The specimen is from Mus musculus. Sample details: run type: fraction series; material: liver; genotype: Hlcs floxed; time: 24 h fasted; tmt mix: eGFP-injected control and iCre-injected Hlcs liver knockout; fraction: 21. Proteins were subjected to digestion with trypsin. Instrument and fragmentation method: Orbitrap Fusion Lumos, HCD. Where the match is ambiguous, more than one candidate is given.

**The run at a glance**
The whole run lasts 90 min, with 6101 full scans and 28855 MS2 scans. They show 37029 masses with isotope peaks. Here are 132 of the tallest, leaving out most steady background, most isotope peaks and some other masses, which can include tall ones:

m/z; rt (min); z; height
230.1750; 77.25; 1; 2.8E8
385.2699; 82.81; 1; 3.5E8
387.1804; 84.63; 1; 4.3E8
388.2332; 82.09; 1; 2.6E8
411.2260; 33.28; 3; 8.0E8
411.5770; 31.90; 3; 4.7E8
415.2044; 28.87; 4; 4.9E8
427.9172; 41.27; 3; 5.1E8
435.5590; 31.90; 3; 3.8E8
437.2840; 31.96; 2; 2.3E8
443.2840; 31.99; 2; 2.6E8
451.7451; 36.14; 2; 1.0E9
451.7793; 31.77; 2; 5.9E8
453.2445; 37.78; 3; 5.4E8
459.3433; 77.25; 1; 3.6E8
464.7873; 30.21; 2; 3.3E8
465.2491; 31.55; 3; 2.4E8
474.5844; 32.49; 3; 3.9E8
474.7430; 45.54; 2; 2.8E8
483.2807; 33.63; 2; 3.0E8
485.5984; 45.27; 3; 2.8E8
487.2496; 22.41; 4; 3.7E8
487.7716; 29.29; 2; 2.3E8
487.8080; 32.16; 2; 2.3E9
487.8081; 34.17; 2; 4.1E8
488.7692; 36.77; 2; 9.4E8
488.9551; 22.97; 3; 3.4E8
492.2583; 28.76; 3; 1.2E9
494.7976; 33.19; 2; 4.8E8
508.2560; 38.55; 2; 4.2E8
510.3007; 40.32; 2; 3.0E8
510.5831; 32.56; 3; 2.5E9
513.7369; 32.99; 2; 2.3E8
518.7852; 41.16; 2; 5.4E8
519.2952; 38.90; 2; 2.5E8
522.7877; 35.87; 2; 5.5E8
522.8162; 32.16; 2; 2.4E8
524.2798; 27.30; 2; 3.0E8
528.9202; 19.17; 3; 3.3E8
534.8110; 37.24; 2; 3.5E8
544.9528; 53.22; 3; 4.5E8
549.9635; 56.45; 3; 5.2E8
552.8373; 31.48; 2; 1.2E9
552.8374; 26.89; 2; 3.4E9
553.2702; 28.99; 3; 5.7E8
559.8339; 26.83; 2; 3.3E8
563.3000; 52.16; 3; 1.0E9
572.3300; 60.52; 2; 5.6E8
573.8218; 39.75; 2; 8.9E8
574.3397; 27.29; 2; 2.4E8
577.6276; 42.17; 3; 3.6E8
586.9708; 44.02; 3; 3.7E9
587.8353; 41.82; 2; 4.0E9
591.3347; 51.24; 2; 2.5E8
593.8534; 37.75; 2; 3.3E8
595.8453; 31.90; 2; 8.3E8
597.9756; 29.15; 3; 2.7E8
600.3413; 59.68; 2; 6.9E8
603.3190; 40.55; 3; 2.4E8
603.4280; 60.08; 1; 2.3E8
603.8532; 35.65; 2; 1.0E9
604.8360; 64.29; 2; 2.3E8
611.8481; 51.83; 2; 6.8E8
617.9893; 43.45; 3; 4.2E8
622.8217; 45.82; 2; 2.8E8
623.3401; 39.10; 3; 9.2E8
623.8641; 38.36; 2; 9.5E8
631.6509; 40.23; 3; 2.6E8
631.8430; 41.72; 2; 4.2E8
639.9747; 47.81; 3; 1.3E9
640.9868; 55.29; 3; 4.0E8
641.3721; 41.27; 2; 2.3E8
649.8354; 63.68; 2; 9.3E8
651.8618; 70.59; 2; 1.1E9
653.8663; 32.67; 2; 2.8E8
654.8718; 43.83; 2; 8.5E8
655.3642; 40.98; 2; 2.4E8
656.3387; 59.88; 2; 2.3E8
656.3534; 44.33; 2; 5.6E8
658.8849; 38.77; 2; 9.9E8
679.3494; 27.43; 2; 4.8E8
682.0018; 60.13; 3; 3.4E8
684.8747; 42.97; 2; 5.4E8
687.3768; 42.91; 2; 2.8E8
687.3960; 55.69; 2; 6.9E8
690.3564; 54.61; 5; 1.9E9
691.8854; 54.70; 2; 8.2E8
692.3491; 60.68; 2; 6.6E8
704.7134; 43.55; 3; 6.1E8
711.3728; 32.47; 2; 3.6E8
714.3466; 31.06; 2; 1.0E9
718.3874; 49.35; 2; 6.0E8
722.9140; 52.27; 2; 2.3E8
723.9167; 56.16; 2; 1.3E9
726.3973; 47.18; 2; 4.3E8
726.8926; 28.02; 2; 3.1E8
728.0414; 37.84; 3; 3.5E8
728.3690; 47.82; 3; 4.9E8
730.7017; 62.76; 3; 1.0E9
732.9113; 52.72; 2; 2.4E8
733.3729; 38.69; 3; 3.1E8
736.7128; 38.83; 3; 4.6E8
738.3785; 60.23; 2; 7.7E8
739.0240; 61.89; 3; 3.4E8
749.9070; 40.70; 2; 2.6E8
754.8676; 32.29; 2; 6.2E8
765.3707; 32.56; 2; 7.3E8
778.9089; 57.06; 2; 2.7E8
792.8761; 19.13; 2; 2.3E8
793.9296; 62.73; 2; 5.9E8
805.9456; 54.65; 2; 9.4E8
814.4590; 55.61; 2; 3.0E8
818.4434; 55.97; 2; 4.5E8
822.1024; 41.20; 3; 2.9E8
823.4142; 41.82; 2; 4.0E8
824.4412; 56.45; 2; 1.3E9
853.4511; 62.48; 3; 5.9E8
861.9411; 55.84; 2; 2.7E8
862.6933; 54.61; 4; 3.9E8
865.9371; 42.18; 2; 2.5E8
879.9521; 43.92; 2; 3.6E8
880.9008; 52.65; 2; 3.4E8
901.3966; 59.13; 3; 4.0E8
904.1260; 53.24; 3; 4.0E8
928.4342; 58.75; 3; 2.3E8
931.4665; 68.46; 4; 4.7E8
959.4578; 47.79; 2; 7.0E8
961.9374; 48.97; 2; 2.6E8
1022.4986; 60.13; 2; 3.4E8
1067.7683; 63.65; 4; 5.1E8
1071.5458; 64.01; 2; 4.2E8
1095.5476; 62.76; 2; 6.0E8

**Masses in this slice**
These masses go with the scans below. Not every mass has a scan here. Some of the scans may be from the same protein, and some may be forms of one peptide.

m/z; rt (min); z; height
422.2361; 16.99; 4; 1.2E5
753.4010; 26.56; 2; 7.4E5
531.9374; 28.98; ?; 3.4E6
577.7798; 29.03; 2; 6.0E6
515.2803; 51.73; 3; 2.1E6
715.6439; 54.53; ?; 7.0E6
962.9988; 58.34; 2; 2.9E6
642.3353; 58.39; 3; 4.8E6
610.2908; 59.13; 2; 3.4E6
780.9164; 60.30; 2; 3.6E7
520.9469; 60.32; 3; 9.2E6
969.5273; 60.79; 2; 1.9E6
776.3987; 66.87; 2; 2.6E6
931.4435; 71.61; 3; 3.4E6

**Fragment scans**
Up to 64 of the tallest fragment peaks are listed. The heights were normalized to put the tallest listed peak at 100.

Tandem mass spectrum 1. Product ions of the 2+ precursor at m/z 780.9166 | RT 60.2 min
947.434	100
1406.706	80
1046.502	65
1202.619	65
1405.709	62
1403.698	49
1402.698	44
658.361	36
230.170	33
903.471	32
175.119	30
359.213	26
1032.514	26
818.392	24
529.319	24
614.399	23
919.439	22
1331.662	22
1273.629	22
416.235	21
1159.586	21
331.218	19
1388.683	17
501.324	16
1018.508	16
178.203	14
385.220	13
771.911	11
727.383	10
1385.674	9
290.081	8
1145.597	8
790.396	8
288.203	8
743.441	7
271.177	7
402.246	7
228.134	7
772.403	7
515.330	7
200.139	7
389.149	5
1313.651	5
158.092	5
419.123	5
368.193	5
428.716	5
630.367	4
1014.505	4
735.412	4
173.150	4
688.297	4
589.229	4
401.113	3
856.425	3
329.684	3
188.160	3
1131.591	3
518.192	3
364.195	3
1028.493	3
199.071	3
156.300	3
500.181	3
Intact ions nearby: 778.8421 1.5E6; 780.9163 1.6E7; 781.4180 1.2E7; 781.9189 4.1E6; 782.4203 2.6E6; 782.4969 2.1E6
Peak labels: 175.12 = y1, 288.20 = y2, 402.25 = y3, 515.33 = y4, 614.40 = y5, 743.44 = y6, 903.47 = y7, 1032.51 = y8, 1145.60 = y9, 1202.62 = y10, 359.21 = b1, 416.24 = b2, 529.32 = b3, 658.36 = b4, 818.39 = b5, 947.43 = b6, 1046.50 = b7, 1159.59 = b8, 1273.63 = b9, 158.09 = y1-NH3, 271.18 = y2-NH3, 385.22 = y3-NH3, 1014.51 = y8-H2O, 1028.49 = b7-H2O, 331.22 = a1, 501.32 = a3, 630.37 = a4, 790.40 = a5, 919.44 = a6, 1018.51 = a7, 1131.59 = a8, 771.91 = precursor-H2O++, 772.40 = precursor-NH3++, 200.14 = int(IN-CO), 228.13 = int(IN), 290.08 = int(EC[Carbamidomethyl]), 389.15 = int(C[Carbamidomethyl]EV), 401.11 = int(EC[Carbamidomethyl]E-H2O), 419.12 = int(EC[Carbamidomethyl]E), 518.19 = int(EC[Carbamidomethyl]EV), 230.17 = whole tag
Possible sequences:
1. [TMT6plex]-EGIEC[Carbamidomethyl]EVINLR (confident, 99%)

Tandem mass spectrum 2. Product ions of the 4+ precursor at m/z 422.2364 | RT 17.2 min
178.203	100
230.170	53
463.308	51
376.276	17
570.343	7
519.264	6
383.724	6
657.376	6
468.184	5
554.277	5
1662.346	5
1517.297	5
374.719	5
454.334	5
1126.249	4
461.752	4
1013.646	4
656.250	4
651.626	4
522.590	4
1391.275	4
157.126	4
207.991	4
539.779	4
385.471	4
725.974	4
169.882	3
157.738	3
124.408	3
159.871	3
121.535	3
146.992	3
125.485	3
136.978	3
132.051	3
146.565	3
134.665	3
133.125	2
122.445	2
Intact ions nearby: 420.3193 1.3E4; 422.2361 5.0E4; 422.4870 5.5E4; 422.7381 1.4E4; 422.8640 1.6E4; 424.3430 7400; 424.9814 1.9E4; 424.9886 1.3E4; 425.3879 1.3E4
Peak labels: 376.28 = y1, 463.31 = y2, 570.34 = b3, 657.38 = b4, 461.75 = b6++, 519.26 = b7++, 468.18 = int(DSHQ), 230.17 = whole tag
Possible sequences:
1. K[TMT6plex]PDSHQDSVSK[TMT6plex] (likely, 80%)
2. [TMT6plex]-KPDSHQDSVSK[TMT6plex] (unlikely, 10%)

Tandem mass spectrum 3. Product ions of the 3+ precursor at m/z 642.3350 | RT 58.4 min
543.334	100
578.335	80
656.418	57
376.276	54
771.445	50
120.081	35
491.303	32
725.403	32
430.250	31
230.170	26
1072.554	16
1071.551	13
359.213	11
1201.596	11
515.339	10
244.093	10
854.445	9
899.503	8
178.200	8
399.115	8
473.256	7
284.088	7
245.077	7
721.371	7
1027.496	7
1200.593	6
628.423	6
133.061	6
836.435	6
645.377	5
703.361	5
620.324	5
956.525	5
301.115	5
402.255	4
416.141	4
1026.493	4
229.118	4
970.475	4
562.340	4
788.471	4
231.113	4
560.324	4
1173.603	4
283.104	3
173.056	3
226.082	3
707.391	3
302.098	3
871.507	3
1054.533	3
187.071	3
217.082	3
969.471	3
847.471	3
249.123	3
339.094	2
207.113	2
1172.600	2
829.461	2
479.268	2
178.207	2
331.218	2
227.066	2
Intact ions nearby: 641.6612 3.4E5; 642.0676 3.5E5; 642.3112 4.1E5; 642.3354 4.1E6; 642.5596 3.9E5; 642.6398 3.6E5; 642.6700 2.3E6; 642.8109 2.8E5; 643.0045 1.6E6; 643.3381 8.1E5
Peak labels: 376.28 = y1, 491.30 = y2, 578.34 = y3, 725.40 = y4, 854.45 = y5, 969.47 = y6, 1026.49 = y7, 359.21 = b1, 430.25 = b2, 543.33 = b3, 656.42 = b4, 771.45 = b5, 899.50 = b6, 956.53 = b7, 1071.55 = b8, 1200.59 = b9, 560.32 = y3-H2O, 707.39 = y4-H2O, 836.44 = y5-H2O, 1054.53 = b8-NH3, 331.22 = a1, 402.26 = a2, 515.34 = a3, 628.42 = a4, 871.51 = a6, 1172.60 = a9, 173.06 = int(GD), 217.08 = int(DE-CO), 227.07 = int(DE-H2O), 229.12 = int(ID), 244.09 = int(DQ), 245.08 = int(DE), 284.09 = int(GDE-H2O), 301.12 = int(DQG), 302.10 = int(GDE), 416.14 = int(DQGD), 120.08 = imm F, 230.17 = whole tag, 1072.55 = b8 13C
Possible sequences:
1. [TMT6plex]-EALIDQGDEFSDK[TMT6plex] (confident, 99%)

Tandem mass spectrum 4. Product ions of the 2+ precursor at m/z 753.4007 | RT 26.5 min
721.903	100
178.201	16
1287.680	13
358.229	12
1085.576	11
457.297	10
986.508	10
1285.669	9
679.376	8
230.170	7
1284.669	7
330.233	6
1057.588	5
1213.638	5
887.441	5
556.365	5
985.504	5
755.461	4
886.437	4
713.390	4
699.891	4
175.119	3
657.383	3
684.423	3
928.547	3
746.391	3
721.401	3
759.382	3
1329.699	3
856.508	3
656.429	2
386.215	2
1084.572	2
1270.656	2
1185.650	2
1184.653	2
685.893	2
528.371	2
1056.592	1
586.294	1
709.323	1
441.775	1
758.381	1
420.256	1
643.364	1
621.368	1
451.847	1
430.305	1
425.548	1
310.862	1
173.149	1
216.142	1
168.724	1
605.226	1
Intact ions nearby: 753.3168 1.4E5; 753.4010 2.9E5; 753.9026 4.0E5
Peak labels: 175.12 = y1, 358.23 = b1, 457.30 = b2, 556.37 = b3, 684.42 = b4, 755.46 = b5, 856.51 = b6, 1056.59 = b8, 1184.65 = b9, 386.22 = y3-CH4SO, 586.29 = y5-CH4SO, 758.38 = y7-CH4SO, 886.44 = y8-CH4SO, 985.50 = y9-CH4SO, 1084.57 = y10-CH4SO, 330.23 = a1, 528.37 = a3, 656.43 = a4, 721.40 = precursor-CH4SO++, 230.17 = whole tag, 887.44 = y8-CH4SO 13C, 1185.65 = b9 13C
Possible sequences:
1. [TMT6plex]-QVVQATAEQM[Oxidation]R (confident, 99%)

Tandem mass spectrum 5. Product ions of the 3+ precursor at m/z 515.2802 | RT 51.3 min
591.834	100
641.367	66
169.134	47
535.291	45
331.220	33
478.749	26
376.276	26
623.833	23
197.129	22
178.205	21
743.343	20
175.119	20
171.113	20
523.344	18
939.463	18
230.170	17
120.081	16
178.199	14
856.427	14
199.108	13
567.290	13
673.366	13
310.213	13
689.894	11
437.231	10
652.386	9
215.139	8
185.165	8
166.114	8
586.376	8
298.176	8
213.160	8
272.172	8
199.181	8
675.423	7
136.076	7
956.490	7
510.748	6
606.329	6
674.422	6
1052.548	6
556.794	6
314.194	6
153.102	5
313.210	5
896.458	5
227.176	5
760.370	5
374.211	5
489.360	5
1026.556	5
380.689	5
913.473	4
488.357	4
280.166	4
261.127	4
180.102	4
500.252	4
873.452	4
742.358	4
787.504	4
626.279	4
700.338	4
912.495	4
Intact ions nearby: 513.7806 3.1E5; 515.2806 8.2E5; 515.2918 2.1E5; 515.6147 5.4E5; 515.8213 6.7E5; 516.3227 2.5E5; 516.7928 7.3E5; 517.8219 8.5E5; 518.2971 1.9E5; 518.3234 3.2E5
Peak labels: 175.12 = y1, 331.22 = y2, 166.11 = y2++, 760.37 = y6, 380.69 = y6++, 873.45 = y7, 437.23 = y7++, 510.75 = y8++, 567.29 = y9++, 623.83 = y10++, 673.37 = y11++, 199.11 = b2, 298.18 = b3, 313.21 = y2-H2O, 314.19 = y2-NH3, 742.36 = y6-H2O, 743.34 = y6-NH3, 856.43 = y7-NH3, 956.49 = y8-CH4SO, 478.75 = y8-CH4SO++, 535.29 = y9-CH4SO++, 591.83 = y10-CH4SO++, 641.37 = y11-CH4SO++, 280.17 = b3-H2O, 171.11 = a2, 310.21 = int(PVL), 374.21 = int(LLM[Oxidation])
Possible sequences:
1. TPVLLM[Oxidation]LGQEDRR (confident, 99%)

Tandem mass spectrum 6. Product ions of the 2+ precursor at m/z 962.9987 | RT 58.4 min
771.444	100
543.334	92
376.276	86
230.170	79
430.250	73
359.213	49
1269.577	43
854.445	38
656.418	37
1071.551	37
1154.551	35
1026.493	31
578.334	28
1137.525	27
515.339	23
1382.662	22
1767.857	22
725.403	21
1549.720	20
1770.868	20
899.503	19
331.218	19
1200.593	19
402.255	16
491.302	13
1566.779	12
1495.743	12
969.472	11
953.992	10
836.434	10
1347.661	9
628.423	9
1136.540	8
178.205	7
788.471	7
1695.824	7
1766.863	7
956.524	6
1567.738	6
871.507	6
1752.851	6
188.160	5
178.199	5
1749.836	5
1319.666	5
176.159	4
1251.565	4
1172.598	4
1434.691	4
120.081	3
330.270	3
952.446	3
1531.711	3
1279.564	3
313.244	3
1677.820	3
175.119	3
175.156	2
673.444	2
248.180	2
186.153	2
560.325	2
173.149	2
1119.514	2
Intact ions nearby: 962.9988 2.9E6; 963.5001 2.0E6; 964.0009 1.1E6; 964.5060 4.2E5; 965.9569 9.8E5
Same neutral mass as scan 3, in a different charge state and at about the same time. Recurring here: scan 3's b9, y1, y2, y3, y4, y5, y6 and y7.
Peak labels: 376.28 = y1, 491.30 = y2, 578.33 = y3, 725.40 = y4, 854.45 = y5, 969.47 = y6, 1026.49 = y7, 1154.55 = y8, 1269.58 = y9, 1382.66 = y10, 1495.74 = y11, 1566.78 = y12, 359.21 = b1, 430.25 = b2, 543.33 = b3, 656.42 = b4, 771.44 = b5, 899.50 = b6, 956.52 = b7, 1071.55 = b8, 1200.59 = b9, 1347.66 = b10, 1434.69 = b11, 1549.72 = b12, 560.33 = y3-H2O, 836.43 = y5-H2O, 952.45 = y6-NH3, 1136.54 = y8-H2O, 1137.53 = y8-NH3, 1251.57 = y9-H2O, 1531.71 = b12-H2O, 331.22 = a1, 402.26 = a2, 515.34 = a3, 628.42 = a4, 871.51 = a6, 1172.60 = a9, 1319.67 = a10, 953.99 = precursor-H2O++, 120.08 = imm F, 230.17 = whole tag
Possible sequences:
1. [TMT6plex]-EALIDQGDEFSDK[TMT6plex] (confident, 99%)

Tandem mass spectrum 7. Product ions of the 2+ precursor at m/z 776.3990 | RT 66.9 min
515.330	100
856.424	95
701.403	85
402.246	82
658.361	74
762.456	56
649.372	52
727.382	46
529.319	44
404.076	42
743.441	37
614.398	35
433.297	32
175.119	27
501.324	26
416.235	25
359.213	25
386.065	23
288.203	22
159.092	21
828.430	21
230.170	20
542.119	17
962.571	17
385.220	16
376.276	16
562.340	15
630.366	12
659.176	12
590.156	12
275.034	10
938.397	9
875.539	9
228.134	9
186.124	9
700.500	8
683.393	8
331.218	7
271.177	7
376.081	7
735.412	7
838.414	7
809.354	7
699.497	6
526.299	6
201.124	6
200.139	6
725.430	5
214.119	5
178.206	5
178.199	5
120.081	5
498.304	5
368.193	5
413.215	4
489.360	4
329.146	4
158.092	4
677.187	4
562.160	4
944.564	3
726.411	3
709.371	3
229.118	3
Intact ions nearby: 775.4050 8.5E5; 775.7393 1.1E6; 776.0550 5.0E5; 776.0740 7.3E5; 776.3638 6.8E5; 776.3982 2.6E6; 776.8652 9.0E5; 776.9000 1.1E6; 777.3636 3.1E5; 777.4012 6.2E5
Relative to scan 1, the neutral mass is about 9.04 Da lighter. Shared peaks include that scan's b3, b4, y1, y2, y3, y4, y5 and y6. Shifted by that mass: scan 1's b5 to 809.35, b6 to 938.40.
Peak labels: 175.12 = y1, 288.20 = y2, 402.25 = y3, 515.33 = y4, 614.40 = y5, 743.44 = y6, 359.21 = b1, 416.24 = b2, 529.32 = b3, 658.36 = b4, 809.35 = b5, 938.40 = b6, 158.09 = y1-NH3, 271.18 = y2-NH3, 385.22 = y3-NH3, 498.30 = y4-NH3, 725.43 = y6-H2O, 726.41 = y6-NH3, 331.22 = a1, 501.32 = a3, 630.37 = a4, 200.14 = int(IN-CO), 201.12 = int(EV-CO), 228.13 = int(IN), 229.12 = int(EV), 230.17 = whole tag
Possible sequences:
1. [TMT6plex]-EGIEC[Trioxidation]EVINLR (probable, 90%)

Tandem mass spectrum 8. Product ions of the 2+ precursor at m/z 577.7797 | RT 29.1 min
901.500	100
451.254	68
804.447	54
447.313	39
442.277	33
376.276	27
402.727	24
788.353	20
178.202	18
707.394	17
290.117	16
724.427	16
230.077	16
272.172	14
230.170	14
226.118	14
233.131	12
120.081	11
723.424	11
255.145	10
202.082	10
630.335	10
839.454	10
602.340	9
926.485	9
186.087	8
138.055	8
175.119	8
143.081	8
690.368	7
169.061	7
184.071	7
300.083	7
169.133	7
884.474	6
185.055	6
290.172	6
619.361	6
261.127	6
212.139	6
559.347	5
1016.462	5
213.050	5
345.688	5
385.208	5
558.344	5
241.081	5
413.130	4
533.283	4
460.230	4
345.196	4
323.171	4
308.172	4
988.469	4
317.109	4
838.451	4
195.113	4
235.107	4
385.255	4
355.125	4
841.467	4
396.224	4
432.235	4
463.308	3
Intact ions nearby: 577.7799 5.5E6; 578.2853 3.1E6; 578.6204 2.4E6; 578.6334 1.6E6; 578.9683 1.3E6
Peak labels: 376.28 = y1, 447.31 = y2, 723.42 = y4, 838.45 = y5, 230.08 = b2, 317.11 = b3, 558.34 = y3-H2O, 213.05 = b2-NH3, 300.08 = b3-NH3, 202.08 = a2, 120.08 = imm F, 230.17 = whole tag
Possible sequences:
1. NDSDFEAK[TMT6plex] (confident, 99%)

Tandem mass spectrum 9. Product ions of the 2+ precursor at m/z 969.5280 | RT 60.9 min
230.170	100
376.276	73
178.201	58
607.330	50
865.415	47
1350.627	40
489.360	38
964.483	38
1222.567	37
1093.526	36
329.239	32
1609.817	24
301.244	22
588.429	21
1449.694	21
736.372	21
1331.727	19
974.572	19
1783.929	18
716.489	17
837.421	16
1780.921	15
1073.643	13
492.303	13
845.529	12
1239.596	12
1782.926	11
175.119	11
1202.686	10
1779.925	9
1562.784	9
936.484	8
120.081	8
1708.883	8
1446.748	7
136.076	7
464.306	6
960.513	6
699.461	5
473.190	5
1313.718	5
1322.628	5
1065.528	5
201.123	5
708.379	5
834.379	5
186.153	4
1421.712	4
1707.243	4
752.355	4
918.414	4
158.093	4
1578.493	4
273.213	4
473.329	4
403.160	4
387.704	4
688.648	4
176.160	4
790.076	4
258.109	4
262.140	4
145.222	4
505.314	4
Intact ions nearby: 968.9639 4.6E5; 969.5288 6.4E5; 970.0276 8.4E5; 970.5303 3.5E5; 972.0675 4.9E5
Peak labels: 376.28 = y1, 489.36 = y2, 588.43 = y3, 716.49 = y4, 845.53 = y5, 974.57 = y6, 1073.64 = y7, 1202.69 = y8, 1331.73 = y9, 1446.75 = y10, 1609.82 = y11, 329.24 = b1, 492.30 = b2, 607.33 = b3, 736.37 = b4, 865.42 = b5, 964.48 = b6, 1093.53 = b7, 1222.57 = b8, 1350.63 = b9, 1449.69 = b10, 1562.78 = b11, 699.46 = y4-NH3, 1313.72 = y9-H2O, 301.24 = a1, 464.31 = a2, 708.38 = a4, 837.42 = a5, 936.48 = a6, 1065.53 = a7, 1322.63 = a9, 258.11 = int(EQ), 473.19 = int(DEEV), 136.08 = imm Y, 230.17 = whole tag
Possible sequences:
1. [TMT6plex]-VYDEEVEEQVLK[TMT6plex] (confident, 99%)

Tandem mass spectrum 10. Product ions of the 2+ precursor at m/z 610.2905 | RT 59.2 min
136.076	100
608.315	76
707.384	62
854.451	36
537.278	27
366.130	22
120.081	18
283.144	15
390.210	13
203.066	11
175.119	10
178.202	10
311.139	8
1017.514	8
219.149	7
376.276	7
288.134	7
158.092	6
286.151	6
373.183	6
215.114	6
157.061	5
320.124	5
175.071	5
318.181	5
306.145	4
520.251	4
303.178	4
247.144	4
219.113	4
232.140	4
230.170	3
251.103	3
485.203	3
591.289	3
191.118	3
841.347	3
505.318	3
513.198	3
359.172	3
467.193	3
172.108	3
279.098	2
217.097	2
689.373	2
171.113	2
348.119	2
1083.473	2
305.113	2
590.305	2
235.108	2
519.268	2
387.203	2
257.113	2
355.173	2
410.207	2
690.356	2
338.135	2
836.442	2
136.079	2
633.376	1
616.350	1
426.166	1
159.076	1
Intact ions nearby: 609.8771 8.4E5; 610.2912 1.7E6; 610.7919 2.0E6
Peak labels: 175.12 = y1, 232.14 = y2, 303.18 = y3, 390.21 = y4, 537.28 = y5, 608.32 = y6, 707.38 = y7, 854.45 = y8, 1017.51 = y9, 203.07 = b2, 366.13 = b3, 513.20 = b4, 158.09 = y1-NH3, 215.11 = y2-NH3, 286.15 = y3-NH3, 373.18 = y4-NH3, 519.27 = y5-H2O, 520.25 = y5-NH3, 590.31 = y6-H2O, 591.29 = y6-NH3, 689.37 = y7-H2O, 690.36 = y7-NH3, 836.44 = y8-H2O, 348.12 = b3-H2O, 175.07 = a2, 338.14 = a3, 485.20 = a4, 159.08 = int(SA), 171.11 = int(VA), 191.12 = int(AF-CO), 217.10 = int(FS-H2O), 219.11 = int(AF), 219.15 = int(FV-CO), 235.11 = int(FS), 247.14 = int(FV), 251.10 = int(DY-CO), 279.10 = int(DY), 283.14 = int(YF-CO), 288.13 = int(AFS-H2O), 306.15 = int(AFS), 311.14 = int(YF), 318.18 = int(FVA), 410.21 = int(YFV), 426.17 = int(DYF), 120.08 = imm F, 136.08 = imm Y
Possible sequences:
1. SDYFVAFSAGR (confident, 99%)

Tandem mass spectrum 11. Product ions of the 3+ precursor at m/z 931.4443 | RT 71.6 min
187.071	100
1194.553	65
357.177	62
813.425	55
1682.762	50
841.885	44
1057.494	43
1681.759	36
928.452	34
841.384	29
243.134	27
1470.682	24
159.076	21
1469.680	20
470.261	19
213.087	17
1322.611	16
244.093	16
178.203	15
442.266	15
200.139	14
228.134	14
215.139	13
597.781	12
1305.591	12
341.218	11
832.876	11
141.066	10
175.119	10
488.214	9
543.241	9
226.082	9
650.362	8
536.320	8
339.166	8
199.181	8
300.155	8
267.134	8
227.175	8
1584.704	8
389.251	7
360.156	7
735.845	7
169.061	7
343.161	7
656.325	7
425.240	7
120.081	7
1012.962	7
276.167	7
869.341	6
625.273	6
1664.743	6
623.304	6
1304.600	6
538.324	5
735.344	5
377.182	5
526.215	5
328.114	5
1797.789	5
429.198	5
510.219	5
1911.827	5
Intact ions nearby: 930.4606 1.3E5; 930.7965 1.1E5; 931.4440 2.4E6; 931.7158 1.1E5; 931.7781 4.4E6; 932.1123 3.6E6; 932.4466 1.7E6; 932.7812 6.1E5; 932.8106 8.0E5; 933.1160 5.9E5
Peak labels: 1470.68 = y11, 735.85 = y11++, 120.08 = imm F
Possible sequences:
1. [TMT6plex]-SSVPSGGSLFGDDEDDDLFSSAK[TMT6plex] via the M+2 peak (possible, 45%)

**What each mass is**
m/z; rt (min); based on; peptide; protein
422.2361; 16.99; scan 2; K[TMT6plex]PDSHQDSVSK[TMT6plex] (site uncertain); Washc2
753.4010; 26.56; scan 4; [TMT6plex]-QVVQATAEQM[Oxidation]R; Ubap2
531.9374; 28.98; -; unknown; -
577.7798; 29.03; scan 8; NDSDFEAK[TMT6plex]; Ubap2
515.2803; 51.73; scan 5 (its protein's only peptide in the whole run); TPVLLM[Oxidation]LGQEDRR; Apeh (rests on one peptide)
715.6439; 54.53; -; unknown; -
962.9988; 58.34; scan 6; [TMT6plex]-EALIDQGDEFSDK[TMT6plex]; Cyp2c70
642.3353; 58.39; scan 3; [TMT6plex]-EALIDQGDEFSDK[TMT6plex]; Cyp2c70
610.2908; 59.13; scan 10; SDYFVAFSAGR; Cyp2c70
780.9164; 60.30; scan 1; [TMT6plex]-EGIEC[Carbamidomethyl]EVINLR; Pdhb
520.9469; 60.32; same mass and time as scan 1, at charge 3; [TMT6plex]-EGIEC[Carbamidomethyl]EVINLR; Pdhb
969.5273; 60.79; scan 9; [TMT6plex]-VYDEEVEEQVLK[TMT6plex]; Washc2
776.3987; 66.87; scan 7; [TMT6plex]-EGIEC[Trioxidation]EVINLR; Pdhb
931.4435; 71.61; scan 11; [TMT6plex]-SSVPSGGSLFGDDEDDDLFSSAK[TMT6plex] via the M+2 peak (only a guess); Washc2, if the peptide is right

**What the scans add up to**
- Scans 2 and 9: 2 peptides of WASH complex subunit 2 (Washc2, Q6PGL7). These scans cover residues 98-109 and 1213-1223 of its 1334 residues. Scan 11 may belong here too.
- Scans 3, 6 and 10: 2 peptides of Cytochrome P450 2C70 (Cyp2c70, Q91W64). These scans cover residues 85-97 and 421-431 of its 489 residues.
- Scans 4 and 8: 2 peptides of Ubiquitin-associated protein 2 (Ubap2, Q91VX2). These scans cover residues 30-40 and 49-56 of its 1132 residues.